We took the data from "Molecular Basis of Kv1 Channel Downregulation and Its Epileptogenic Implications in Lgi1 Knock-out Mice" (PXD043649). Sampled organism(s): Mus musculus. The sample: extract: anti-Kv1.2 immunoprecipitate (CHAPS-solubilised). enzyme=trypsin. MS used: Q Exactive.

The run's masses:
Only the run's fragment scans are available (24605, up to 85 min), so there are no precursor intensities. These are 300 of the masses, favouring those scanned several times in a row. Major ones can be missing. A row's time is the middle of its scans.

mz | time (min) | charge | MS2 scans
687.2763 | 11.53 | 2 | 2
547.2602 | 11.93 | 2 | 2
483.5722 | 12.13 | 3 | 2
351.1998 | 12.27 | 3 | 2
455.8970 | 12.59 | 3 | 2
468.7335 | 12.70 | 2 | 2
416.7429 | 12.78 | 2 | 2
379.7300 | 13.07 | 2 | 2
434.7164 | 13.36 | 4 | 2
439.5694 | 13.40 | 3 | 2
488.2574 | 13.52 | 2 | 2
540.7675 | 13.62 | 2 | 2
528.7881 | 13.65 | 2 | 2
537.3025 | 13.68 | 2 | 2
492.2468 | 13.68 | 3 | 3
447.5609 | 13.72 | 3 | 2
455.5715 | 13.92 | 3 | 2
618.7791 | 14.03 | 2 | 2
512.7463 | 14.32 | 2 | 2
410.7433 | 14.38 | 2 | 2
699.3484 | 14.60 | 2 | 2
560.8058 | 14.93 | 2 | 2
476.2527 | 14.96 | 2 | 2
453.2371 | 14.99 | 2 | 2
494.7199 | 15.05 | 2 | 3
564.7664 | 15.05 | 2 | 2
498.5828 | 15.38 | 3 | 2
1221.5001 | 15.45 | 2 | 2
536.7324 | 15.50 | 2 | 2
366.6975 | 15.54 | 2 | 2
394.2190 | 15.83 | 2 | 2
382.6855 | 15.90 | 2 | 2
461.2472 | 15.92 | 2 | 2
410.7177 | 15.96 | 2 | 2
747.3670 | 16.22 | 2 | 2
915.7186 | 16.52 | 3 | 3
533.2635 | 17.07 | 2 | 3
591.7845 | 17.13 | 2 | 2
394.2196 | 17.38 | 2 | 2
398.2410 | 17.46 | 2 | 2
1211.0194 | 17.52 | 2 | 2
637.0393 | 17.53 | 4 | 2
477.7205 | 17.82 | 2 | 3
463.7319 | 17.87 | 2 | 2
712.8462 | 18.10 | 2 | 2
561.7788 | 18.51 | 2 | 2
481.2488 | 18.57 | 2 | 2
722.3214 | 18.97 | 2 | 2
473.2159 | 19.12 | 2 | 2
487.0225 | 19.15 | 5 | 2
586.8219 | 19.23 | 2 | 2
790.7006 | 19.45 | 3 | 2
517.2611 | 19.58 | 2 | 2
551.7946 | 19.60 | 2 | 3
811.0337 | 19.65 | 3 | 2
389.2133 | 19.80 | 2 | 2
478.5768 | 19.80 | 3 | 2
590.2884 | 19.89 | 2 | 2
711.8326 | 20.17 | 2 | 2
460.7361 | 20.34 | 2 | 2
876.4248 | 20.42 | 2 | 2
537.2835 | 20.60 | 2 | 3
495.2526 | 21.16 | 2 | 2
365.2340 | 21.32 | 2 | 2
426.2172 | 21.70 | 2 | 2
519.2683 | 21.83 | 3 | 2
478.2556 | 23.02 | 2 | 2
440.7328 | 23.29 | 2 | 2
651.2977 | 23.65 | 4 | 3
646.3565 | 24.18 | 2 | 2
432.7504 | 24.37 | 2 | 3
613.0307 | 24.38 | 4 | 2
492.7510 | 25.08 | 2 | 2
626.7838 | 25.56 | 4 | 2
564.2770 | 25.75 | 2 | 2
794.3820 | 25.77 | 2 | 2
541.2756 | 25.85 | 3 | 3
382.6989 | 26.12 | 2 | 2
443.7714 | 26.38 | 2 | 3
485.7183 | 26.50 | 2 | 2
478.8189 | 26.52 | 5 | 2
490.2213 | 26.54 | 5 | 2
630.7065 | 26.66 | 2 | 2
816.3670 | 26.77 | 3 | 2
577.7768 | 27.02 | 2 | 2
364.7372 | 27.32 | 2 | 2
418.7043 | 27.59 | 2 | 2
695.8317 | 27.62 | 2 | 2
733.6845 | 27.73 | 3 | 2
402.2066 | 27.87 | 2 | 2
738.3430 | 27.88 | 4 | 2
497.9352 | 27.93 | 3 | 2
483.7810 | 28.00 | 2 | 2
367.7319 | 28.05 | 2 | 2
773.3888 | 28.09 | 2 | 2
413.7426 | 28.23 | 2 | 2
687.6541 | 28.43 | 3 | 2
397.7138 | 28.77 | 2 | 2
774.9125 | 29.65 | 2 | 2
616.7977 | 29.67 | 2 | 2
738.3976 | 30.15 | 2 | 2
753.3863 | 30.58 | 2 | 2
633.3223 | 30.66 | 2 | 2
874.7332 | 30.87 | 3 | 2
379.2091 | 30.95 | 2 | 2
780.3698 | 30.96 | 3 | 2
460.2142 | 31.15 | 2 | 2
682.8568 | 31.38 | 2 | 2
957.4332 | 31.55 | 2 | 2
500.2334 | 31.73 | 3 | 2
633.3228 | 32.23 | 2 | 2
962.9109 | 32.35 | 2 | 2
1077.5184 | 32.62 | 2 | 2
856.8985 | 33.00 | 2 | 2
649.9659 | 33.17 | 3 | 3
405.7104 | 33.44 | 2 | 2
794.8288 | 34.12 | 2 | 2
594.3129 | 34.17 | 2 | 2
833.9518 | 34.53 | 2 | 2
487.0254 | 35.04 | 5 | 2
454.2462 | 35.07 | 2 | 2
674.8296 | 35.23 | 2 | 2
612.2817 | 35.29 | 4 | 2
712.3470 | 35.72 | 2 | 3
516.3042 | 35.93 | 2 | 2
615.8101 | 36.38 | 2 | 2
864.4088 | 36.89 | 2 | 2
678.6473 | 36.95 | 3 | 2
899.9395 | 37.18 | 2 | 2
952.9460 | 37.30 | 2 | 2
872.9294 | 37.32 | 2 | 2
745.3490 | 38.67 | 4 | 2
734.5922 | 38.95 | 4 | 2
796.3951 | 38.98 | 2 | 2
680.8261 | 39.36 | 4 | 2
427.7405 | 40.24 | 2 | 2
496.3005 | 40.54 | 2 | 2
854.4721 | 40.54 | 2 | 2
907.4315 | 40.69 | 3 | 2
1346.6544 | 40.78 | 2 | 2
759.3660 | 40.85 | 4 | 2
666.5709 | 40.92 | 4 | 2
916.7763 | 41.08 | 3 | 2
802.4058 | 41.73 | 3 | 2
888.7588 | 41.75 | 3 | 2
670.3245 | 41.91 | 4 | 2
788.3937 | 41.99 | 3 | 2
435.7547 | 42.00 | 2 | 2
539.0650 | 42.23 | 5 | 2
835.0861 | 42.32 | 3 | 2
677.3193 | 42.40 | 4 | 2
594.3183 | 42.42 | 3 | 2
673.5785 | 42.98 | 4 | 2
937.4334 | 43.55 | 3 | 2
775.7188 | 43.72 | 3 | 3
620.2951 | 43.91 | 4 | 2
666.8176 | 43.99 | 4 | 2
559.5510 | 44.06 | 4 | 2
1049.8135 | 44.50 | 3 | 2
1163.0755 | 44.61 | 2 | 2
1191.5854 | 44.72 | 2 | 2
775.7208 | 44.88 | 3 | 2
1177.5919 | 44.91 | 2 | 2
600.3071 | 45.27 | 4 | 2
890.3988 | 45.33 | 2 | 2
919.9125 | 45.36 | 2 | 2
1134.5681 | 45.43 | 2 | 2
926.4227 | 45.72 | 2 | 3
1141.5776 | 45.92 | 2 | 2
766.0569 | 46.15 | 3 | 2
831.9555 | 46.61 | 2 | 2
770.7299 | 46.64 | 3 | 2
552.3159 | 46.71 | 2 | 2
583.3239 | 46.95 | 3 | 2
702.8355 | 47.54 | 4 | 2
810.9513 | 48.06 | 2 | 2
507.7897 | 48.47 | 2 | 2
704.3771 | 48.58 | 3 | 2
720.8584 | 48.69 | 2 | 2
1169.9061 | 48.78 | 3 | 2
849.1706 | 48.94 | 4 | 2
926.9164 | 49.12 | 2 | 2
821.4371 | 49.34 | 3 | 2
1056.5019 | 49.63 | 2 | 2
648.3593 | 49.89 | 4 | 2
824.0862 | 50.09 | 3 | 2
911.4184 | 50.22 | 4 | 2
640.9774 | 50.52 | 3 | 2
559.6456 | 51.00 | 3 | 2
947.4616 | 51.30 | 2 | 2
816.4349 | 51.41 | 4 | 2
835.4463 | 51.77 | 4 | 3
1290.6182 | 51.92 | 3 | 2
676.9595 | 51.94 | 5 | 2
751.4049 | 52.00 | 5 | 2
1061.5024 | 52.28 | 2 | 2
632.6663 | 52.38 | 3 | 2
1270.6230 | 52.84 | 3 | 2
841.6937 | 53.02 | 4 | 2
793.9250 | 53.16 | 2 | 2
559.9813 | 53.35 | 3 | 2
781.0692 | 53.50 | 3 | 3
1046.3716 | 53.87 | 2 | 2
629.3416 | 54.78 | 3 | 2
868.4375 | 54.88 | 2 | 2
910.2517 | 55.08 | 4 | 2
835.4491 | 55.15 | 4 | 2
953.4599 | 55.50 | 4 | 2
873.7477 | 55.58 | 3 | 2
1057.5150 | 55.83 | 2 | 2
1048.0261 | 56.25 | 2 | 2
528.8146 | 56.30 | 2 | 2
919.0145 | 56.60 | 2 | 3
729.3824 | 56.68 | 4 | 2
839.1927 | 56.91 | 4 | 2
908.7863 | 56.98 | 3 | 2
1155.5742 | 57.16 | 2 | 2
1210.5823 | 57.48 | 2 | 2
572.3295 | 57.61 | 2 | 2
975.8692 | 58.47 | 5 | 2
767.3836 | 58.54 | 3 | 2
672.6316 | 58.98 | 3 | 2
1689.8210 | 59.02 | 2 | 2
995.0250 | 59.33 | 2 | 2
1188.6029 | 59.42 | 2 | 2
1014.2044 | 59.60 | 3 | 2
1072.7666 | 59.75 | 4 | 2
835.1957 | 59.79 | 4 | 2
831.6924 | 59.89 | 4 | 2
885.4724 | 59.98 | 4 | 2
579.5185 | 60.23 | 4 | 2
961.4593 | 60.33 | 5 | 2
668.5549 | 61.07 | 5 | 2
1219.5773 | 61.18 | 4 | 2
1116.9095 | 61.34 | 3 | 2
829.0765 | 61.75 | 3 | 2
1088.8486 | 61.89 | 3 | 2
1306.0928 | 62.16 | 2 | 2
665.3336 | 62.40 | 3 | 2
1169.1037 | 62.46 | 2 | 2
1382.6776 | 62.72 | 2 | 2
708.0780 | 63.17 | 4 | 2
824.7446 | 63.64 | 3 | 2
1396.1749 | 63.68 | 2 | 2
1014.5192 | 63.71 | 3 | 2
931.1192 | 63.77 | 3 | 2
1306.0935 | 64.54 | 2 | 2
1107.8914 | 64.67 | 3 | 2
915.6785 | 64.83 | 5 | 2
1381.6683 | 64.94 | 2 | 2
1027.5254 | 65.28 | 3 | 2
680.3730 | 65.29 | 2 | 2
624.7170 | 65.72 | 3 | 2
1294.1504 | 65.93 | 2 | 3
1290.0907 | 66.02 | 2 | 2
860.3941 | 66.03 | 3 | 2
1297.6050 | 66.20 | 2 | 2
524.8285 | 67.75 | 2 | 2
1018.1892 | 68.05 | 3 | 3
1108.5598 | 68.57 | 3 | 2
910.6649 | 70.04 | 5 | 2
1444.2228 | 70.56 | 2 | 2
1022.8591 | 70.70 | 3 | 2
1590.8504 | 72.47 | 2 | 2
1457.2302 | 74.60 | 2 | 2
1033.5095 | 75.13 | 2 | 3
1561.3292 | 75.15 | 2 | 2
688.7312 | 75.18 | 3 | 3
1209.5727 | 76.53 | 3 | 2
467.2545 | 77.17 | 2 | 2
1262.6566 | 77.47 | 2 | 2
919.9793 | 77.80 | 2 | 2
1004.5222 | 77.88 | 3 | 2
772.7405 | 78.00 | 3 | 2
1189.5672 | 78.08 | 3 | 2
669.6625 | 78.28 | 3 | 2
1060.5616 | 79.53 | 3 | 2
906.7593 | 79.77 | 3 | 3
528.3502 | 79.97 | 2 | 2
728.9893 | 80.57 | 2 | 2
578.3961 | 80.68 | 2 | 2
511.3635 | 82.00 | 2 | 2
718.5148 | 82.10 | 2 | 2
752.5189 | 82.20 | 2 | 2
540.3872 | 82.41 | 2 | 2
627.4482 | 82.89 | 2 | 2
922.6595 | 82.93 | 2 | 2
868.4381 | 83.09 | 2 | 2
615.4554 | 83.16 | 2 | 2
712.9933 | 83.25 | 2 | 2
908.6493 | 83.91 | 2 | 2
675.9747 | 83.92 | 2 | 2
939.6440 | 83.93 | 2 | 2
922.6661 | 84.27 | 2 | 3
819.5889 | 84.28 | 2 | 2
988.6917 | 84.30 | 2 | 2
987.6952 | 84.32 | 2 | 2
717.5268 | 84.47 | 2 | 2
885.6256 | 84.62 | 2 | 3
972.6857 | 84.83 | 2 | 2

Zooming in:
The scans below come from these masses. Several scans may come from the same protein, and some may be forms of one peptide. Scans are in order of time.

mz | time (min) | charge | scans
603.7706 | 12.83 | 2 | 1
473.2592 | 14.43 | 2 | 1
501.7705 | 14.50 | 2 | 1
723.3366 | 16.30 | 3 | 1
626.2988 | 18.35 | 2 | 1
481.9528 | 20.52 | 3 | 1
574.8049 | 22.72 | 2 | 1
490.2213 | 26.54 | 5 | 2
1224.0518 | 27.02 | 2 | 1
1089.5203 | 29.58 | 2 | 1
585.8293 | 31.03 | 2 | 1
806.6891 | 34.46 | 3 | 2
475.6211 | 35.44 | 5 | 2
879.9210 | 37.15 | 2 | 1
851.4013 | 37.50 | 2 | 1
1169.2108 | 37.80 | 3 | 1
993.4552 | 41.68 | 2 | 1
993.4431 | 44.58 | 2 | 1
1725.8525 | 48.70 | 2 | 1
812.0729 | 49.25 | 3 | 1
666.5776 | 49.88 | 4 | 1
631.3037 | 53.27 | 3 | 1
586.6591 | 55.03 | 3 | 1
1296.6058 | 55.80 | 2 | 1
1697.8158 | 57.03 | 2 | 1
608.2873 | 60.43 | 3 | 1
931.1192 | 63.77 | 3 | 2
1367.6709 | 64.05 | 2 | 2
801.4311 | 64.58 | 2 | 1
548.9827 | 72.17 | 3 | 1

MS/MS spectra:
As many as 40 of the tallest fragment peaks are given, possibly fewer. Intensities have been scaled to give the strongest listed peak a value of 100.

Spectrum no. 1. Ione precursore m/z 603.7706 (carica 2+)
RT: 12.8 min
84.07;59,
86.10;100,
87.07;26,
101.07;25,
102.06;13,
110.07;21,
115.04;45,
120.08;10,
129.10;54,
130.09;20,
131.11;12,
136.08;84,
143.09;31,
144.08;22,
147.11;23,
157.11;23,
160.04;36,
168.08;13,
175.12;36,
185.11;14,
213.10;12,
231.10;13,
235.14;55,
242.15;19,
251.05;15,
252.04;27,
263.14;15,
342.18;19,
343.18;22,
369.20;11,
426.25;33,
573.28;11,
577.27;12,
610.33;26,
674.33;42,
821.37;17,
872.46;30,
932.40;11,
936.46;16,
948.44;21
Peptide: SNGEEPRM(+15.99)GGR as its M+1 isotope
Confidence: low, 40%
Lower-ranked matches: none
From: Excitatory amino acid transporter 1 (Slc1a3, P56564), if the peptide is right
Fragment ions: 102.06 is imm. E, 175.12 is y1

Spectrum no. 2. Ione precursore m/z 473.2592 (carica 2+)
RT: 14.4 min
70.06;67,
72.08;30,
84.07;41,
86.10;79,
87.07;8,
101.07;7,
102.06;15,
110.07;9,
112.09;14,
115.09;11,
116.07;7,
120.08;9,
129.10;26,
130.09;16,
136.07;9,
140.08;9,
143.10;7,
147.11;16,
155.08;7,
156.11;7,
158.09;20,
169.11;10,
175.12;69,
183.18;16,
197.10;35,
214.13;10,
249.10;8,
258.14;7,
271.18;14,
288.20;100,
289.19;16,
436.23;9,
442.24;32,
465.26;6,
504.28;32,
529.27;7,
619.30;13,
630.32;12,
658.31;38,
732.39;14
Peptide: GRLDSELR
Confidence: high, 99%
Lower-ranked matches: none
From: Keratin, type II cytoskeletal 5 (KRT5, P13647, Homo sapiens) (or a close relative), a common contaminant
Fragment ions: 86.10 is imm. L/I, 102.06 is imm. E, 112.09 is imm. R-NH3, 158.09 is y1-NH3, 175.12 is y1, 197.10 is b2-NH3, 214.13 is b2, 271.18 is y2-NH3, 288.20 is y2, 436.23 is y7-NH3(2+), 442.24 is b4, 504.28 is y4, 529.27 is b5, 619.30 is y5, 630.32 is a6, 658.31 is b6, 732.39 is y6

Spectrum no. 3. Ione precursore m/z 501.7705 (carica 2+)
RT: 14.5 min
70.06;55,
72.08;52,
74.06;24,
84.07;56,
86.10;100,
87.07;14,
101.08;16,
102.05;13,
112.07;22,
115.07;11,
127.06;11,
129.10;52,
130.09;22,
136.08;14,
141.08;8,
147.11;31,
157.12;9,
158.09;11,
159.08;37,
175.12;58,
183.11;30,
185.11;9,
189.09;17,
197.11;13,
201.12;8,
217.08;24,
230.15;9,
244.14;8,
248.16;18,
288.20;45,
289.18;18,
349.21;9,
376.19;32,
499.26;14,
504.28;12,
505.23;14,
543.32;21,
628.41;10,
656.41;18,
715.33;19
Peptide: GRLD(+57.02)SELR
Confidence: very low, 20%
Lower-ranked matches: (+57.02)-GRLDSELR - very low, 5%
The peaks do not settle the modification site.
From: Keratin, type II cytoskeletal 5 (KRT5, P13647, Homo sapiens) (or a close relative), a common contaminant, if the peptide is right
Fragment ions for the first candidate: 86.10 is imm. L/I, 102.05 is imm. E, 158.09 is y1-NH3, 175.12 is y1, 288.20 is y2, 499.26 is b4, 504.28 is y4, 715.33 is b6

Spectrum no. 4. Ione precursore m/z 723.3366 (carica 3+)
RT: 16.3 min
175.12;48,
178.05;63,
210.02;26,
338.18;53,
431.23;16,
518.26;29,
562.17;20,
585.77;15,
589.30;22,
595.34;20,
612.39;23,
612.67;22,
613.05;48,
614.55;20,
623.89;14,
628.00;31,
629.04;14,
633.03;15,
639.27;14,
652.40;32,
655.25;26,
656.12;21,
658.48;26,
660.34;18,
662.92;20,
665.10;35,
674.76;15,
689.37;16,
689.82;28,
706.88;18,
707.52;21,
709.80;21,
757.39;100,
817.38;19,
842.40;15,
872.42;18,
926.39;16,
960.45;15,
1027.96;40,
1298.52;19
Peptide: IGGEEGGRPQEADDPAAGSQAR
Confidence: fairly high, 90%
Lower-ranked matches: none
From: Sphingomyelin phosphodiesterase 3 (Smpd3, Q9JJY3)
Fragment ions: 175.12 is y1, 518.26 is y5, 589.30 is y6, 660.34 is y7, 757.39 is y8, 872.42 is y9, 1027.96 is y21(2+)

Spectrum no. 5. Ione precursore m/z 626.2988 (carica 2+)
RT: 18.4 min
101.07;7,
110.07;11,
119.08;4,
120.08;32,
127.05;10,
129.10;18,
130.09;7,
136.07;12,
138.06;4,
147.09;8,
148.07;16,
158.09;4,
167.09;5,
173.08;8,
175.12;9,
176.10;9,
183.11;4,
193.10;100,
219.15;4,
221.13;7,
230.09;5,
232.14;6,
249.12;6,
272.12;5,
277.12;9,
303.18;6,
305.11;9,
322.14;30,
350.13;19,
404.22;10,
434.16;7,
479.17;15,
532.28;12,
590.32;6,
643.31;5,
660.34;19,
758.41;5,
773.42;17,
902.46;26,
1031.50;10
Peptide: (+57.02)-YEELQQTAGR
Confidence: fairly high, 85%
Lower-ranked matches: none
From: Keratin, type II cytoskeletal 5 (KRT5, P13647, Homo sapiens) (or a close relative), a common contaminant
Fragment ions: 136.07 is imm. Y, 158.09 is y1-NH3, 175.12 is y1, 193.10 is a1, 232.14 is y2, 303.18 is y3, 322.14 is a2, 350.13 is b2, 404.22 is y4, 479.17 is b3, 532.28 is y5, 643.31 is y6-NH3, 660.34 is y6, 773.42 is y7, 902.46 is y8, 1031.50 is y9

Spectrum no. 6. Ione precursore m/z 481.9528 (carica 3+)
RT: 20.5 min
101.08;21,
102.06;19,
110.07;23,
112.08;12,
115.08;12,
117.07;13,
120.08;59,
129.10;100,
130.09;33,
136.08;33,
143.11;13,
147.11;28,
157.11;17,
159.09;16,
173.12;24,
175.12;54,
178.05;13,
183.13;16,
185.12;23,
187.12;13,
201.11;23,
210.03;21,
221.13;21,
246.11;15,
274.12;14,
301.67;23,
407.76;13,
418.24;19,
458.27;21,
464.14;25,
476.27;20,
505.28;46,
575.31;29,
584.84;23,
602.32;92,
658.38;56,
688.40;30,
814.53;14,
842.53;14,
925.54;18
Peptide: KFSRPLLPSAATR
Confidence: high, 99%
Lower-ranked matches: none
From: PH and SEC7 domain-containing protein 1 (Psd, Q5DTT2)
Fragment ions: 120.08 is imm. F, 157.11 is y1-H2O, 175.12 is y1, 201.11 is y4-NH3(2+), 301.67 is y6(2+), 418.24 is y4, 476.27 is precursor-NH3(3+), 505.28 is y5, 584.84 is b11(2+), 602.32 is y6, 658.38 is y12(2+), 814.53 is a7, 842.53 is b7, 925.54 is y9

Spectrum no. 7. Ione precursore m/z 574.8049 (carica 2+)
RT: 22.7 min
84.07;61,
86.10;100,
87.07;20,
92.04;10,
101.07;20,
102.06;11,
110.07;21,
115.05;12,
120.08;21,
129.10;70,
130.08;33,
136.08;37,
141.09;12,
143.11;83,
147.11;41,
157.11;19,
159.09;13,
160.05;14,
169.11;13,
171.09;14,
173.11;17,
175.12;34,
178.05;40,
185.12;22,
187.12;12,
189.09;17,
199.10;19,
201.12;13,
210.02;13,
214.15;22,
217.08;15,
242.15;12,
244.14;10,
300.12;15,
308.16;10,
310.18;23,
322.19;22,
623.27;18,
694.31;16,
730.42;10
Peptide: (+27.99)-STTTGHLIYK
Confidence: very low, 20%
Lower-ranked matches: S(+27.99)TTTGHLIYK - very low, 10%; ST(+27.99)TTGHLIYK - very low, 5%
The peaks do not settle the modification site.
From: Elongation factor 1-alpha 1 (Eef1a1, P10126) (or a close relative), if the peptide is right
Fragment ions for the first candidate: 86.10 is imm. L/I, 110.07 is imm. H, 130.08 is y1-NH3, 136.08 is imm. Y, 189.09 is a2, 217.08 is b2, 300.12 is b3-H2O, 310.18 is y2, 730.42 is y6

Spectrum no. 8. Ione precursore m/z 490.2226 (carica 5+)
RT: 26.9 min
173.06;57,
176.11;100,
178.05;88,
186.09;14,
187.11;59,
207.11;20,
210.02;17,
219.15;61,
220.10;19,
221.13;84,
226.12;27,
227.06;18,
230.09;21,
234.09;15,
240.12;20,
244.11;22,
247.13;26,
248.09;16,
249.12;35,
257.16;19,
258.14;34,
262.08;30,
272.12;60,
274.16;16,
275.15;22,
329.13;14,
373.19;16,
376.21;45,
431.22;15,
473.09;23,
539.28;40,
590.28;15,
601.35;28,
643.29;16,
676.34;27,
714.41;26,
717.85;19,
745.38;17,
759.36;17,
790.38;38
Peptide: GDVFTC(+57.02)SVM(+15.99)HEALH(+57.02)NHYTQK
Confidence: very low, 15%
Lower-ranked matches: GDVFTC(+57.02)SVM(+15.99)H(+57.02)EALHNHYTQK - very low, 15%; GDVFTC(+57.02)SVM(+15.99)HE(+57.02)ALHNHYTQK - very low, 10%
The peaks do not settle the modification site.
Fragment ions for the first candidate: 226.12 is y5(3+), 257.16 is y2-H2O, 272.12 is b3, 539.28 is y4, 643.29 is y15(3+), 676.34 is y5, 717.85 is y11(2+), 790.38 is y6

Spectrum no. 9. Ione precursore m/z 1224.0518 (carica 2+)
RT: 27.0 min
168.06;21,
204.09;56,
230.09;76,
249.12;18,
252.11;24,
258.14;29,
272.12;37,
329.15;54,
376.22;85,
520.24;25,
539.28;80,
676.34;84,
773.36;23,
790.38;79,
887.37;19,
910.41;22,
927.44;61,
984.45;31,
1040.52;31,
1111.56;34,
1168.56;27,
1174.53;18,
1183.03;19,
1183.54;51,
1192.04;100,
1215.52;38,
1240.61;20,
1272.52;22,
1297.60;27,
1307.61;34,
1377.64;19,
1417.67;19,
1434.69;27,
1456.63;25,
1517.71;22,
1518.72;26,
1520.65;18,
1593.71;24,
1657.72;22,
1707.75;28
Peptide: GDVFTC(+57.02)SVM(+15.99)H(+57.02)EALHNHYTQK
Confidence: medium, 65%
Lower-ranked matches: none
Fragment ions: 249.12 is internal-FT, 252.11 is internal-HN, 258.14 is y2-NH3, 272.12 is b3, 376.22 is y3, 520.24 is b5, 539.28 is y4, 676.34 is y5, 773.36 is y6-NH3, 790.38 is y6, 910.41 is y7-NH3, 927.44 is y7, 1040.52 is y8, 1111.56 is y9, 1192.04 is precursor-CH4SO(2+), 1215.52 is precursor-NH3(2+), 1240.61 is y10, 1272.52 is b11-CH4SO, 1417.67 is y11-NH3, 1434.69 is y11, 1520.65 is b13, 1593.71 is b14-CH4SO, 1657.72 is b14, 1707.75 is b15-CH4SO

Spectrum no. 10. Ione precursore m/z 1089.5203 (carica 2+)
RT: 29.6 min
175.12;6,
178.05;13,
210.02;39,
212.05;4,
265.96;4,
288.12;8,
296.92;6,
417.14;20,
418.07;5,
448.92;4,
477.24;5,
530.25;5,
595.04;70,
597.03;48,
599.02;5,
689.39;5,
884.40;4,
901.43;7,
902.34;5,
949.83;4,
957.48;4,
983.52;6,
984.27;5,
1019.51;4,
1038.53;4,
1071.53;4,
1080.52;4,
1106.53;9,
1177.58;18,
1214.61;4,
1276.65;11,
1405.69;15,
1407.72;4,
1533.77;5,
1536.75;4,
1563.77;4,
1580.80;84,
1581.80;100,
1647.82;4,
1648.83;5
Peptide: none found

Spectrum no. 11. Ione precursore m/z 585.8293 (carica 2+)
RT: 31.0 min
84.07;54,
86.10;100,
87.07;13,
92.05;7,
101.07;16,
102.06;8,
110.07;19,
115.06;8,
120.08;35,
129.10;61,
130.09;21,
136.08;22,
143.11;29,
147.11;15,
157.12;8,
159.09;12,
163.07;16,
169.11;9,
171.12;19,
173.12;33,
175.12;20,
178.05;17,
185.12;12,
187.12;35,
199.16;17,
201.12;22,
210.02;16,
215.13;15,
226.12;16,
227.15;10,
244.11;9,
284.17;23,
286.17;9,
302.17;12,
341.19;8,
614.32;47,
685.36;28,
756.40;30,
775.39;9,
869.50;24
Peptide: SLTLAAPGE(+57.02)VR
Confidence: medium, 70%
Lower-ranked matches: none
From: Potassium voltage-gated channel subfamily A member 6 (Kcna6, Q61923), if the peptide is right
Fragment ions: 86.10 is imm. L/I, 175.12 is y1, 201.12 is b2, 226.12 is internal-APG, 302.17 is b3, 614.32 is y5, 685.36 is y6, 756.40 is y7

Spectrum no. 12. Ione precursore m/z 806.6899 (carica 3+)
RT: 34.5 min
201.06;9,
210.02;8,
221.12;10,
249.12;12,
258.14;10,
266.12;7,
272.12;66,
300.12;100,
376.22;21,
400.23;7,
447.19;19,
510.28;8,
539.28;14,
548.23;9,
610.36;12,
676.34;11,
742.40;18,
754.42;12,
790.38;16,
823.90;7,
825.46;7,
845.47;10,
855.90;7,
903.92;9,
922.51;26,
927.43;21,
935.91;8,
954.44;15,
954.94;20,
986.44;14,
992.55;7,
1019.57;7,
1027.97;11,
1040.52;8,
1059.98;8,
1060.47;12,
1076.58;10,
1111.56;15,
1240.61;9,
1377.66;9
Peptide: (+27.99)-GDVFTC(+57.02)SVM(+15.99)HEALHNHYTQK
Confidence: fairly high, 90%
Lower-ranked matches: none
Fragment ions: 272.12 is a3, 300.12 is b3, 376.22 is y3, 447.19 is b4, 539.28 is y4, 548.23 is b5, 676.34 is y5, 790.38 is y6, 823.90 is y14-CH4SO(2+), 855.90 is y14(2+), 903.92 is y15-CH4SO(2+), 927.43 is y7, 935.91 is y15(2+), 954.44 is y16-CH4SO(2+), 954.94 is y16-CH4SO(2+) M+1, 986.44 is y16(2+), 1027.97 is y17-CH4SO(2+), 1040.52 is y8, 1059.98 is y17(2+), 1060.47 is y17(2+) M+1, 1111.56 is y9, 1240.61 is y10, 1377.66 is y11

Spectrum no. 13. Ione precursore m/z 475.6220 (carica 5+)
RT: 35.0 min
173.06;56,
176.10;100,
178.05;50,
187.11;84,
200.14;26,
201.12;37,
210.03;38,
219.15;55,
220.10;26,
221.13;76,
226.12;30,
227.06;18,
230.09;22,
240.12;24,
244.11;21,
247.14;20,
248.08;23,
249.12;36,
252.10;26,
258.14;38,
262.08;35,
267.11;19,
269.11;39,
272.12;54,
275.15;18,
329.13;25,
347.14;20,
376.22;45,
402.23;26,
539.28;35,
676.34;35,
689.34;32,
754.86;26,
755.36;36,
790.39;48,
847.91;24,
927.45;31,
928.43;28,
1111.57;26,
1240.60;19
Relative to scan 12, this peptide measures about 43.97 Da lighter. The peaks in common include that scan's y3, y4, y5, y6, y7, y9 and y10.
Peptide: GDVFTC(+57.02)SVMHEALHNHYTQK
Confidence: high, 99%
Lower-ranked matches: none
Fragment ions: 226.12 is y5(3+), 272.12 is b3, 329.13 is internal-C(+57.02)SV-H2O, 347.14 is internal-C(+57.02)SV, 376.22 is y3, 539.28 is y4, 676.34 is y5, 689.34 is y11(2+), 754.86 is y12(2+), 755.36 is y12(2+) M+1, 790.39 is y6, 847.91 is y14(2+), 927.45 is y7, 1111.57 is y9, 1240.60 is y10

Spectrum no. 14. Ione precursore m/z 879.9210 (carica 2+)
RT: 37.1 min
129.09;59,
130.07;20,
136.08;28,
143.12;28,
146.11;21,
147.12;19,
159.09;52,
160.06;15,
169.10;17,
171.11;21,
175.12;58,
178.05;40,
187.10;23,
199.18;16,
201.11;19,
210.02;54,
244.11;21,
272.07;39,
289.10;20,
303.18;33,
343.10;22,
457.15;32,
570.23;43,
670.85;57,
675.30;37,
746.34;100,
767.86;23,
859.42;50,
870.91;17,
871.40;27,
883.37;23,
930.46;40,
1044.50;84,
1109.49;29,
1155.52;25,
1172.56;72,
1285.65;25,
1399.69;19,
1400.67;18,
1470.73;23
Peptide: QC(+57.02)ANLQNAIADAE(+57.02)QR
Confidence: very low, 35%
Lower-ranked matches: QC(+57.02)ANLQNAIAD(+57.02)AEQR - very low, 35%
The peaks do not settle the modification site.
From: Keratin, type II cytoskeletal 5 (KRT5, P13647, Homo sapiens) (or a close relative), a common contaminant, if the peptide is right
Fragment ions for the first candidate: 175.12 is y1, 272.07 is b2-NH3, 289.10 is b2, 303.18 is y2, 343.10 is b3-NH3, 457.15 is b4-NH3, 570.23 is b5-NH3, 675.30 is y5, 746.34 is y6, 859.42 is y7, 870.91 is precursor-H2O(2+), 871.40 is precursor-H2O(2+) M+1, 883.37 is b8-NH3, 930.46 is y8, 1044.50 is y9, 1172.56 is y10, 1285.65 is y11, 1399.69 is y12, 1470.73 is y13

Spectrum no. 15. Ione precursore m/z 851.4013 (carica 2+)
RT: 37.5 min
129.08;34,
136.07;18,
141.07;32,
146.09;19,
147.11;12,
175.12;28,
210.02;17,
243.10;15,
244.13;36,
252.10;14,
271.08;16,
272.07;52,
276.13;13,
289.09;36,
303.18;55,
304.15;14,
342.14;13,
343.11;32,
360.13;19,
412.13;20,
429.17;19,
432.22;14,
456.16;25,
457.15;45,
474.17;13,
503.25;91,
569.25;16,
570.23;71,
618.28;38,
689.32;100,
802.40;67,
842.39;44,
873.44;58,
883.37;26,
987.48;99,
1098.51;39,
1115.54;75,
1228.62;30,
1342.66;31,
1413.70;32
Peptide: QC(+57.02)ANLQNAIADAEQR
Confidence: high, 99%
Lower-ranked matches: none
From: Keratin, type II cytoskeletal 5 (KRT5, P13647, Homo sapiens) (or a close relative), a common contaminant
Fragment ions: 175.12 is y1, 271.08 is b2-H2O, 289.09 is b2, 303.18 is y2, 360.13 is b3, 432.22 is y3, 456.16 is b4-H2O, 457.15 is b4-NH3, 474.17 is b4, 503.25 is y4, 569.25 is b5-H2O, 570.23 is b5-NH3, 618.28 is y5, 689.32 is y6, 802.40 is y7, 842.39 is precursor-H2O(2+), 873.44 is y8, 883.37 is b8-NH3, 987.48 is y9, 1098.51 is y10-NH3, 1115.54 is y10, 1228.62 is y11, 1342.66 is y12, 1413.70 is y13

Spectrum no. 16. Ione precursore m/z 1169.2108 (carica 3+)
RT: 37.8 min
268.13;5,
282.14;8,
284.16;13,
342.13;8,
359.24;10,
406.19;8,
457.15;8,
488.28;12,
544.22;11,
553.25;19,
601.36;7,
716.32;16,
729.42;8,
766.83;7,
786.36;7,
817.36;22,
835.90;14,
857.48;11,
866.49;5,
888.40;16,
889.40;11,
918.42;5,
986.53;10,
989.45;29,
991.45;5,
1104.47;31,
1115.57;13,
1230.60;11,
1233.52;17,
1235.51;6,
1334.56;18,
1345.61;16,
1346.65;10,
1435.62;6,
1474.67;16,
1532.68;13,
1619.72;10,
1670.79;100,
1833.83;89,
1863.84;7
Peptide: ATLTVDKSSSATYM(+15.99)ELRSLTSE(+14.02)DSAVYYC(+57.02)AR
Confidence: very low, 30%
Lower-ranked matches: none
From: Ig heavy chain V region AC38 205.12 (P06330), if the peptide is right
Fragment ions: 406.19 is y3, 544.22 is y9-NH3(2+), 729.42 is b7, 989.45 is y8, 1104.47 is y9, 1334.56 is y11, 1345.61 is y23(2+), 1435.62 is y12

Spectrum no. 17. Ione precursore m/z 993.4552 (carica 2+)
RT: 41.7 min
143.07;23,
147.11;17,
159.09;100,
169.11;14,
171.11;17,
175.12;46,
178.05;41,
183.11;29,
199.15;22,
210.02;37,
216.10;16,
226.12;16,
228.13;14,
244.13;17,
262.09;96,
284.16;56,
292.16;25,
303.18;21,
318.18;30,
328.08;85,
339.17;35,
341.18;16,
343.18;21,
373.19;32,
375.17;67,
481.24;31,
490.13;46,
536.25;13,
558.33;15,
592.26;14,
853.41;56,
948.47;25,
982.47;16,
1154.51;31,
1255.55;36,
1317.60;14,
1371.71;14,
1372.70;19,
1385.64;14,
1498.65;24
Peptide: TC(+57.02)LLNETGDEPFQYK(+57.02)N
Confidence: medium, 75%
Lower-ranked matches: none
From: Glutamine synthetase (Glul, P15105), if the peptide is right
Fragment ions: 318.18 is y2, 373.19 is internal-PFQ, 375.17 is b3, 481.24 is y3, 536.25 is internal-PFQY, 592.26 is y4-NH3, 853.41 is y6, 982.47 is y7, 1154.51 is y9, 1255.55 is y10, 1498.65 is y12

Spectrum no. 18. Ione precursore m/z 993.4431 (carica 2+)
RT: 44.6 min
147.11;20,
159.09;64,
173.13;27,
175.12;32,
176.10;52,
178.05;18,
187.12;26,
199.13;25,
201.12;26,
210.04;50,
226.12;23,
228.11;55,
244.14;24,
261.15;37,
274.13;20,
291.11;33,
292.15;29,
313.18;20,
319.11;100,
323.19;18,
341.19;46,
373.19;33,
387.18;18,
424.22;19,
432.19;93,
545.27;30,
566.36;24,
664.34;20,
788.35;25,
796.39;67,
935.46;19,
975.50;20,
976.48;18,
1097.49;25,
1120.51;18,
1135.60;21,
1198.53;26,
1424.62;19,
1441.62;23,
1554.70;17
Peptide: (+57.02)-TC(+57.02)LLNETGDEPFQYKN
Confidence: fairly high, 85%
Lower-ranked matches: none
From: Glutamine synthetase (Glul, P15105)
Fragment ions: 261.15 is y2, 291.11 is a2, 319.11 is b2, 373.19 is internal-PFQ, 424.22 is y3, 432.19 is b3, 545.27 is b4, 664.34 is internal-PFQYK, 788.35 is b6, 796.39 is y6, 1097.49 is y9, 1198.53 is y10, 1441.62 is y12, 1554.70 is y13

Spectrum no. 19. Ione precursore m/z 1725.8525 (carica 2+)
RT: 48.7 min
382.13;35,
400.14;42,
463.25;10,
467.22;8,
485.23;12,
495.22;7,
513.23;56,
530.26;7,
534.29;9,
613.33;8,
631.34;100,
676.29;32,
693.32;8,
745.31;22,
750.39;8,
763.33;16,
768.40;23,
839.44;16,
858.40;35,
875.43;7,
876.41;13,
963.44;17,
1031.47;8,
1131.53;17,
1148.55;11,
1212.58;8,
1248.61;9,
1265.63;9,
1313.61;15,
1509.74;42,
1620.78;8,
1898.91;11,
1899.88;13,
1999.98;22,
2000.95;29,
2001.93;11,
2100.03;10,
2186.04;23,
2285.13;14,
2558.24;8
Peptide: unknown

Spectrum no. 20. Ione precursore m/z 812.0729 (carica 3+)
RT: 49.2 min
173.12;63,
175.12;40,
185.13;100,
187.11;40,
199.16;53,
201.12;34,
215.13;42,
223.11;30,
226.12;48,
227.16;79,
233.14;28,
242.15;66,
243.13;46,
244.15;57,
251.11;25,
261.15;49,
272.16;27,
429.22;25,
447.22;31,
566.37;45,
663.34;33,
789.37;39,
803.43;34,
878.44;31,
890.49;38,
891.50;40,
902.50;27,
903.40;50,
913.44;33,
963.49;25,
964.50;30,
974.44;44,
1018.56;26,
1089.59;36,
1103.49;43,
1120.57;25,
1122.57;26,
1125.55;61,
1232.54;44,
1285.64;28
Peptide: LASYLDKVQALEEANNDLE(+57.02)NK
Confidence: fairly high, 85%
Lower-ranked matches: none
From: Keratin, type I cytoskeletal 9 (KRT9, P35527, Homo sapiens) (or a close relative), a common contaminant
Fragment ions: 185.13 is b2, 261.15 is y2, 272.16 is b3, 429.22 is y3-H2O, 447.22 is y3, 663.34 is b6, 789.37 is y6, 890.49 is b8, 903.40 is y7, 974.44 is y8, 1018.56 is b9, 1089.59 is b10, 1103.49 is y9, 1125.55 is y19(2+), 1232.54 is y10

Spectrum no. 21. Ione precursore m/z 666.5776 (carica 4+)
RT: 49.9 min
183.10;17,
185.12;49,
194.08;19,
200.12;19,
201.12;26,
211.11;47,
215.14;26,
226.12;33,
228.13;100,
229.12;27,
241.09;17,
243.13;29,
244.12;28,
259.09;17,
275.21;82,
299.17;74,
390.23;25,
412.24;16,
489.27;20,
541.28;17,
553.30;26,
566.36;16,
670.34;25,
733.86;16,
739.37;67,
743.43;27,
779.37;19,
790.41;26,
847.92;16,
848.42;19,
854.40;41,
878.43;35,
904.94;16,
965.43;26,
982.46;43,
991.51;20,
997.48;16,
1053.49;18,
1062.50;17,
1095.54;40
Peptide: VQALEEANNDLENKIQDWYDKK
Confidence: high, 99%
Lower-ranked matches: none
From: Keratin, type I cytoskeletal 9 (KRT9, P35527, Homo sapiens) (or a close relative), a common contaminant
Fragment ions: 211.11 is b2-NH3, 228.13 is b2, 229.12 is internal-DL, 259.09 is internal-EE, 275.21 is y2, 299.17 is b3, 390.23 is y3, 553.30 is y4, 670.34 is b6, 733.86 is y11(2+), 739.37 is y5, 790.41 is y12(2+), 847.92 is y13(2+), 848.42 is y13(2+) M+1, 854.40 is y6, 904.94 is y14(2+), 965.43 is y7-NH3, 982.46 is y7, 997.48 is y16(2+), 1053.49 is y17-NH3(2+), 1095.54 is y8

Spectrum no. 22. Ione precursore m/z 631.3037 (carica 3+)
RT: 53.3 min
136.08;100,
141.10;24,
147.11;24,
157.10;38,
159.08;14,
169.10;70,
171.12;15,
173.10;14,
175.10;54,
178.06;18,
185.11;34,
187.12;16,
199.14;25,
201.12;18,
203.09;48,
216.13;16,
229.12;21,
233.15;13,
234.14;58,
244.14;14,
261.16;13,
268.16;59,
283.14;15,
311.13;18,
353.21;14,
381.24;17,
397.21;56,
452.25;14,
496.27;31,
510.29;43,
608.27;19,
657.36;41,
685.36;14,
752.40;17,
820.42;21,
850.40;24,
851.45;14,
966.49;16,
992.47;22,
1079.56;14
Peptide: TTPAVLDSDGSYFLYN(+0.98)K
Confidence: very low, 35%
Lower-ranked matches: none
Fragment ions: 136.08 is imm. Y, 452.25 is b5-H2O, 685.36 is y5, 992.47 is y8

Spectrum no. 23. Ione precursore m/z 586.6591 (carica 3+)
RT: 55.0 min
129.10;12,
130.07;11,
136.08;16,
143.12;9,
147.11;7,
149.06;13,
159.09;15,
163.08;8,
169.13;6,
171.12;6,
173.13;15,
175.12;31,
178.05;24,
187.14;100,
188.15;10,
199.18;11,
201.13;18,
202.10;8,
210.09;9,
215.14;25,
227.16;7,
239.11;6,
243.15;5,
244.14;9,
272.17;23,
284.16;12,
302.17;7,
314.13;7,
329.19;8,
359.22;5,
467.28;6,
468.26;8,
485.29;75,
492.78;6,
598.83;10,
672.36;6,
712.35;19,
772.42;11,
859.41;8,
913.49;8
Peptide: TLSLFPDTLLGDPGRR
Confidence: fairly high, 90%
Lower-ranked matches: none
From: Potassium voltage-gated channel subfamily A member 6 (Kcna6, Q61923)
Fragment ions: 173.13 is internal-LS-CO, 175.12 is y1, 187.14 is a2, 201.13 is internal-LS, 215.14 is b2, 243.15 is y4(2+), 284.16 is b3-H2O, 302.17 is b3, 314.13 is internal-PDT, 467.28 is y4-H2O, 485.29 is y4, 492.78 is y9(2+), 598.83 is y11(2+), 672.36 is y12(2+), 772.42 is y14(2+)

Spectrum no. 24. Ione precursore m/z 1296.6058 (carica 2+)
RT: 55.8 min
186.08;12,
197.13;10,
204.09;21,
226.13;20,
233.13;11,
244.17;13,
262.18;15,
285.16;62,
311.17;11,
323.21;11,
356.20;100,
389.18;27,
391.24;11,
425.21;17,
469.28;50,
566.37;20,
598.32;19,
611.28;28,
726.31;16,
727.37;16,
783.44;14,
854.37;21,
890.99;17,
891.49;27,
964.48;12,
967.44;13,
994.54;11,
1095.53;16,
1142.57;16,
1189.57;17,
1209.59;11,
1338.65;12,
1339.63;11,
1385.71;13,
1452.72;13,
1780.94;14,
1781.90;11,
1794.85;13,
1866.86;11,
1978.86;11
Peptide: (+57.02)-VQALEEANNDLENKIQDWYDK
Confidence: medium, 75%
Lower-ranked matches: none
From: Keratin, type I cytoskeletal 9 (KRT9, P35527, Homo sapiens) (or a close relative), a common contaminant, if the peptide is right
Fragment ions: 285.16 is b2, 356.20 is b3, 425.21 is y3, 469.28 is b4, 598.32 is b5, 611.28 is y4, 726.31 is y5, 727.37 is b6, 854.37 is y6, 967.44 is y7, 1095.53 is y8, 1209.59 is y9, 1338.65 is y10, 1794.85 is y14

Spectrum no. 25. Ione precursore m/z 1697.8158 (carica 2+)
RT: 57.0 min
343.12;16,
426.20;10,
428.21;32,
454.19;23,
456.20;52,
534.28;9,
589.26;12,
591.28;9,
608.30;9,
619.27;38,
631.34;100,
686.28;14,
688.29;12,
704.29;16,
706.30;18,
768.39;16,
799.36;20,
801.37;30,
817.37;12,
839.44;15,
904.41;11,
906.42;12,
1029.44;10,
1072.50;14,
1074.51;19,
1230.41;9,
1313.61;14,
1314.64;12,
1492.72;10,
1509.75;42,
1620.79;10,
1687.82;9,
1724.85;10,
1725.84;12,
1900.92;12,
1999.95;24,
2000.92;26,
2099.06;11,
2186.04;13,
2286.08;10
Peptide: Q(+0.98)SSGLYSLSSVVSVTSSSQPVTC(+57.02)NVAHPATNTK
Confidence: low, 60%
Lower-ranked matches: QSSGLYSLSSVVSVTSSSQ(+0.98)PVTC(+57.02)NVAHPATNTK - very low, 15%; QSSGLYSLSSVVSVTSSSQPVTC(+57.02)NVAHPATNTK as its M+1 isotope - very low, 10%
Fragment ions for the first candidate: 343.12 is b4-H2O, 456.20 is b5-H2O, 534.28 is y5, 619.27 is b6-H2O, 631.34 is y6, 706.30 is b7-H2O, 768.39 is y7, 839.44 is y8, 906.42 is b9-H2O, 1313.61 is y12, 1492.72 is y14-NH3, 1509.75 is y14, 1620.79 is y15-NH3, 1724.85 is y16, 1725.84 is y16 M+1, 1999.95 is y19, 2186.04 is y21

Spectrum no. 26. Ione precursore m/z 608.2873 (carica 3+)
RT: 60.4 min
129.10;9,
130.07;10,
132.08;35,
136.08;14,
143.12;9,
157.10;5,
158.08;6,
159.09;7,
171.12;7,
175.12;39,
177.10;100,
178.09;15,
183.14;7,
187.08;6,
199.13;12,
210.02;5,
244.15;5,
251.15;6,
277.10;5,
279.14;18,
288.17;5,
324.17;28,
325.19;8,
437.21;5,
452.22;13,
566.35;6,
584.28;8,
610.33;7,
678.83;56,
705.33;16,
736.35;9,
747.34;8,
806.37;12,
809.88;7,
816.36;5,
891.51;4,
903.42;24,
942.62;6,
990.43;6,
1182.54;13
Peptide: (+57.02)-FFDPLRNEYFFDR
Confidence: fairly high, 85%
Lower-ranked matches: none
From: Potassium voltage-gated channel subfamily A member 6 (Kcna6, Q61923)
Fragment ions: 136.08 is imm. Y, 175.12 is y1, 177.10 is a1, 324.17 is a2, 437.21 is y3, 584.28 is y4, 610.33 is internal-PLRNE, 678.83 is y10(2+), 736.35 is y11(2+), 747.34 is y5, 809.88 is y12(2+), 816.36 is b12-NH3(2+), 990.43 is y7

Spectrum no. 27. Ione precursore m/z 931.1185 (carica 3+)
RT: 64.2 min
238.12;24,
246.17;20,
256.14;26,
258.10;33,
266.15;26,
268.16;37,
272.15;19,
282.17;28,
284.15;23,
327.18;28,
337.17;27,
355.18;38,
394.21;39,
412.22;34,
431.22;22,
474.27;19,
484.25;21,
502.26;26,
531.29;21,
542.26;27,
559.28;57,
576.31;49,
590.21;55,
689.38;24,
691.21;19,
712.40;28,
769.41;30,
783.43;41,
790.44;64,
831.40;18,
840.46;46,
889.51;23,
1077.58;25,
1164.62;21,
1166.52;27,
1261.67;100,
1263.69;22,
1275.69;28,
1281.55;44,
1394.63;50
Peptide: (+57.02)-APSVFPLAPC(+57.02)C(+57.02)GDTPSSTVTLGC(+57.02)LVK
Confidence: very low, 35%
Lower-ranked matches: none
Fragment ions: 394.21 is b4-H2O, 412.22 is b4, 431.22 is internal-PSVF, 502.26 is y4-NH3, 531.29 is a5, 559.28 is b5, 576.31 is y5, 691.21 is internal-PC(+57.02)C(+57.02)GDT, 769.41 is b7, 790.44 is y7, 840.46 is b8, 889.51 is y8, 1077.58 is y10, 1164.62 is y11, 1261.67 is y12

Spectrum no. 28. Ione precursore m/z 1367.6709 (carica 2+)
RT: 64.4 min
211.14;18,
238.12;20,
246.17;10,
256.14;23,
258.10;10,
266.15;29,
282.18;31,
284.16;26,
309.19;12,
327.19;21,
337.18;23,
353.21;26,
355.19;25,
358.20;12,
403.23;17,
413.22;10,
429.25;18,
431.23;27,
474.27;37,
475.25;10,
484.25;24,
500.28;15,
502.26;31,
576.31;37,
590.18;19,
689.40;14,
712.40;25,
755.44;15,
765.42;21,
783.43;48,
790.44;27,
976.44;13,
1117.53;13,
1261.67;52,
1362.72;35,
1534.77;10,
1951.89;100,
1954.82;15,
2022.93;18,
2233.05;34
Peptide: APSVFPLAPC(+57.02)C(+57.02)GDTPSSTVTLGC(+57.02)LVK
Confidence: fairly high, 90%
Lower-ranked matches: none
Fragment ions: 266.15 is internal-PSV-H2O, 282.18 is internal-PLA, 284.16 is internal-PSV, 337.18 is b4-H2O, 355.19 is b4, 429.25 is internal-FPLA, 431.23 is internal-PSVF, 474.27 is a5, 484.25 is b5-H2O, 502.26 is b5, 576.31 is y5, 689.40 is y6, 712.40 is b7, 755.44 is a8, 765.42 is b8-H2O, 783.43 is b8, 790.44 is y7, 976.44 is y18(2+), 1261.67 is y12, 1362.72 is y13, 1534.77 is y15, 1951.89 is y18, 2022.93 is y19, 2233.05 is y21

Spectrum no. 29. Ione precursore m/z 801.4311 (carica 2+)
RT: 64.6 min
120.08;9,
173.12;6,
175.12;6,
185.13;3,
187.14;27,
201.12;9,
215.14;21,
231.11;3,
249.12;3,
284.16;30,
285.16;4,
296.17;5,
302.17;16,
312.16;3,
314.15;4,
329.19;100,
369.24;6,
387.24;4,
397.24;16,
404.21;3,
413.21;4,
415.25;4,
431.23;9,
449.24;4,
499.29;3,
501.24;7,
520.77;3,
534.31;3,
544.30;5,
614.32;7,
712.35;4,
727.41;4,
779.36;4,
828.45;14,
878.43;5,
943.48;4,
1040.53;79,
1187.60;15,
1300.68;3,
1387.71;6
Relative to scan 23, the neutral mass is about 156.11 Da lighter. Shared peaks include that scan's b2, b3 and y1. Moved by the same mass, divided by the ion's charge: that scan's y4 to 329.19 (y3 here), y11(2+) to 520.77 (y10(2+) here).
Peptide: TLSLFPDTLLGDPGR
Confidence: high, 99%
Lower-ranked matches: none
From: Potassium voltage-gated channel subfamily A member 6 (Kcna6, Q61923)
Fragment ions: 120.08 is imm. F, 175.12 is y1, 187.14 is a2, 201.12 is internal-LS, 215.14 is b2, 284.16 is b3-H2O, 302.17 is b3, 312.16 is y3-NH3, 329.19 is y3, 397.24 is b4-H2O, 415.25 is b4, 501.24 is y5, 520.77 is y10(2+), 544.30 is b5-H2O, 614.32 is y6, 727.41 is y7, 828.45 is y8, 943.48 is y9, 1040.53 is y10, 1187.60 is y11, 1300.68 is y12, 1387.71 is y13

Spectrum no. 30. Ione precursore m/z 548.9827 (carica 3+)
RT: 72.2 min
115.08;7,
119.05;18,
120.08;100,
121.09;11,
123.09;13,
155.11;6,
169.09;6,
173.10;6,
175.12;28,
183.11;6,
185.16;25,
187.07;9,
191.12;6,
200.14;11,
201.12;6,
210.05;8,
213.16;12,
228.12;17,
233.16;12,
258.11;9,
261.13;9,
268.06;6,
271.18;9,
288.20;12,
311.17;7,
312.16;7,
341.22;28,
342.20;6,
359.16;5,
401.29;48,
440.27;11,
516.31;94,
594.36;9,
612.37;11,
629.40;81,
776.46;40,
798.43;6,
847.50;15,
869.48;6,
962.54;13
Peptide: IVQVTAADAFLDLIR
Confidence: high, 99%
Lower-ranked matches: none
From: Excitatory amino acid transporter 1 (Slc1a3, P56564)
Fragment ions: 120.08 is imm. F, 175.12 is y1, 183.11 is internal-VT-H2O, 185.16 is a2, 187.07 is internal-AD, 201.12 is internal-VT, 213.16 is b2, 258.11 is internal-AAD, 271.18 is y2-NH3, 288.20 is y2, 341.22 is b3, 342.20 is internal-LDL, 359.16 is internal-TAAD, 401.29 is y3, 516.31 is y4, 594.36 is b6-H2O, 612.37 is b6, 629.40 is y5, 776.46 is y6, 798.43 is b8, 847.50 is y7, 869.48 is b9, 962.54 is y8

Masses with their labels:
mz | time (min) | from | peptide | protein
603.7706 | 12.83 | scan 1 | SNGEEPRM(+15.99)GGR as its M+1 isotope (only a guess) | Slc1a3, if the peptide is right
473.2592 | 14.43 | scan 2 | GRLDSELR | KRT5 of Homo sapiens (or a close relative), a contaminant
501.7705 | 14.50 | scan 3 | GRLD(+57.02)SELR (only a guess) | KRT5 of Homo sapiens (or a close relative), a contaminant, if the peptide is right
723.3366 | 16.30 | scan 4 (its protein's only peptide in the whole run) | IGGEEGGRPQEADDPAAGSQAR | Smpd3 (rests on one peptide)
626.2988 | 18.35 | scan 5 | (+57.02)-YEELQQTAGR | KRT5 of Homo sapiens (or a close relative), a contaminant
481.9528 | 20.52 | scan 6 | KFSRPLLPSAATR | Psd
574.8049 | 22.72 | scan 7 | (+27.99)-STTTGHLIYK (only a guess) | Eef1a1 (or a close relative), if the peptide is right
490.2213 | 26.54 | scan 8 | GDVFTC(+57.02)SVM(+15.99)HEALH(+57.02)NHYTQK (only a guess) | -
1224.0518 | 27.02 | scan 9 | GDVFTC(+57.02)SVM(+15.99)H(+57.02)EALHNHYTQK (uncertain) | -
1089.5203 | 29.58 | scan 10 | unlabelled | -
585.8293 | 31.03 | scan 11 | SLTLAAPGE(+57.02)VR (uncertain) | Kcna6, if the peptide is right
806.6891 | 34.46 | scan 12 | (+27.99)-GDVFTC(+57.02)SVM(+15.99)HEALHNHYTQK | -
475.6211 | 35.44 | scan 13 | GDVFTC(+57.02)SVMHEALHNHYTQK | -
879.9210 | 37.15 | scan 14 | QC(+57.02)ANLQNAIADAE(+57.02)QR (only a guess) | KRT5 of Homo sapiens (or a close relative), a contaminant, if the peptide is right
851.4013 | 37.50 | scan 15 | QC(+57.02)ANLQNAIADAEQR | KRT5 of Homo sapiens (or a close relative), a contaminant
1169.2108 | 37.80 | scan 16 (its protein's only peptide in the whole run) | ATLTVDKSSSATYM(+15.99)ELRSLTSE(+14.02)DSAVYYC(+57.02)AR (only a guess) | Ig heavy chain V region AC38 205.12 (P06330), if the peptide is right (rests on one peptide)
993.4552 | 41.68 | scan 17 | TC(+57.02)LLNETGDEPFQYK(+57.02)N (uncertain) | Glul, if the peptide is right
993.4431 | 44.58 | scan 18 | (+57.02)-TC(+57.02)LLNETGDEPFQYKN | Glul
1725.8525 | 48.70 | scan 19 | unlabelled | -
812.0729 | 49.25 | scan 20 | LASYLDKVQALEEANNDLE(+57.02)NK | KRT9 of Homo sapiens (or a close relative), a contaminant
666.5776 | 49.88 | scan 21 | VQALEEANNDLENKIQDWYDKK | KRT9 of Homo sapiens (or a close relative), a contaminant
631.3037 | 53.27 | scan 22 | TTPAVLDSDGSYFLYN(+0.98)K (only a guess) | -
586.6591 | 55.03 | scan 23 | TLSLFPDTLLGDPGRR | Kcna6
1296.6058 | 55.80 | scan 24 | (+57.02)-VQALEEANNDLENKIQDWYDK (uncertain) | KRT9 of Homo sapiens (or a close relative), a contaminant, if the peptide is right
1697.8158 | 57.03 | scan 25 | Q(+0.98)SSGLYSLSSVVSVTSSSQPVTC(+57.02)NVAHPATNTK (modification uncertain) | -
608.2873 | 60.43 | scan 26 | (+57.02)-FFDPLRNEYFFDR | Kcna6
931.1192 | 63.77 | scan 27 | (+57.02)-APSVFPLAPC(+57.02)C(+57.02)GDTPSSTVTLGC(+57.02)LVK (only a guess) | -
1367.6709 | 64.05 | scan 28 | APSVFPLAPC(+57.02)C(+57.02)GDTPSSTVTLGC(+57.02)LVK | -
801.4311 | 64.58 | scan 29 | TLSLFPDTLLGDPGR | Kcna6
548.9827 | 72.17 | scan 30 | IVQVTAADAFLDLIR | Slc1a3

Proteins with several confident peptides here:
- Scans 2, 5 and 15: 3 peptides of Keratin, type II cytoskeletal 5 (KRT5, P13647, Homo sapiens), a common contaminant. These scans cover residues 238-245, 365-374 and 406-420 of its 590 residues. 1 of the peptides could also come from a close relative. Scans 3 and 14 may belong here too.
- Scans 20 and 21: 2 peptides of Keratin, type I cytoskeletal 9 (KRT9, P35527, Homo sapiens), a common contaminant. These scans cover residues 164-192 of its 623 residues. Scan 24 may belong here too.
- Scans 23, 26 and 29: 3 peptides of Potassium voltage-gated channel subfamily A member 6 (Kcna6, Q61923). These scans cover residues 58-73 and 76-88 of its 529 residues. Scan 11 may belong here too.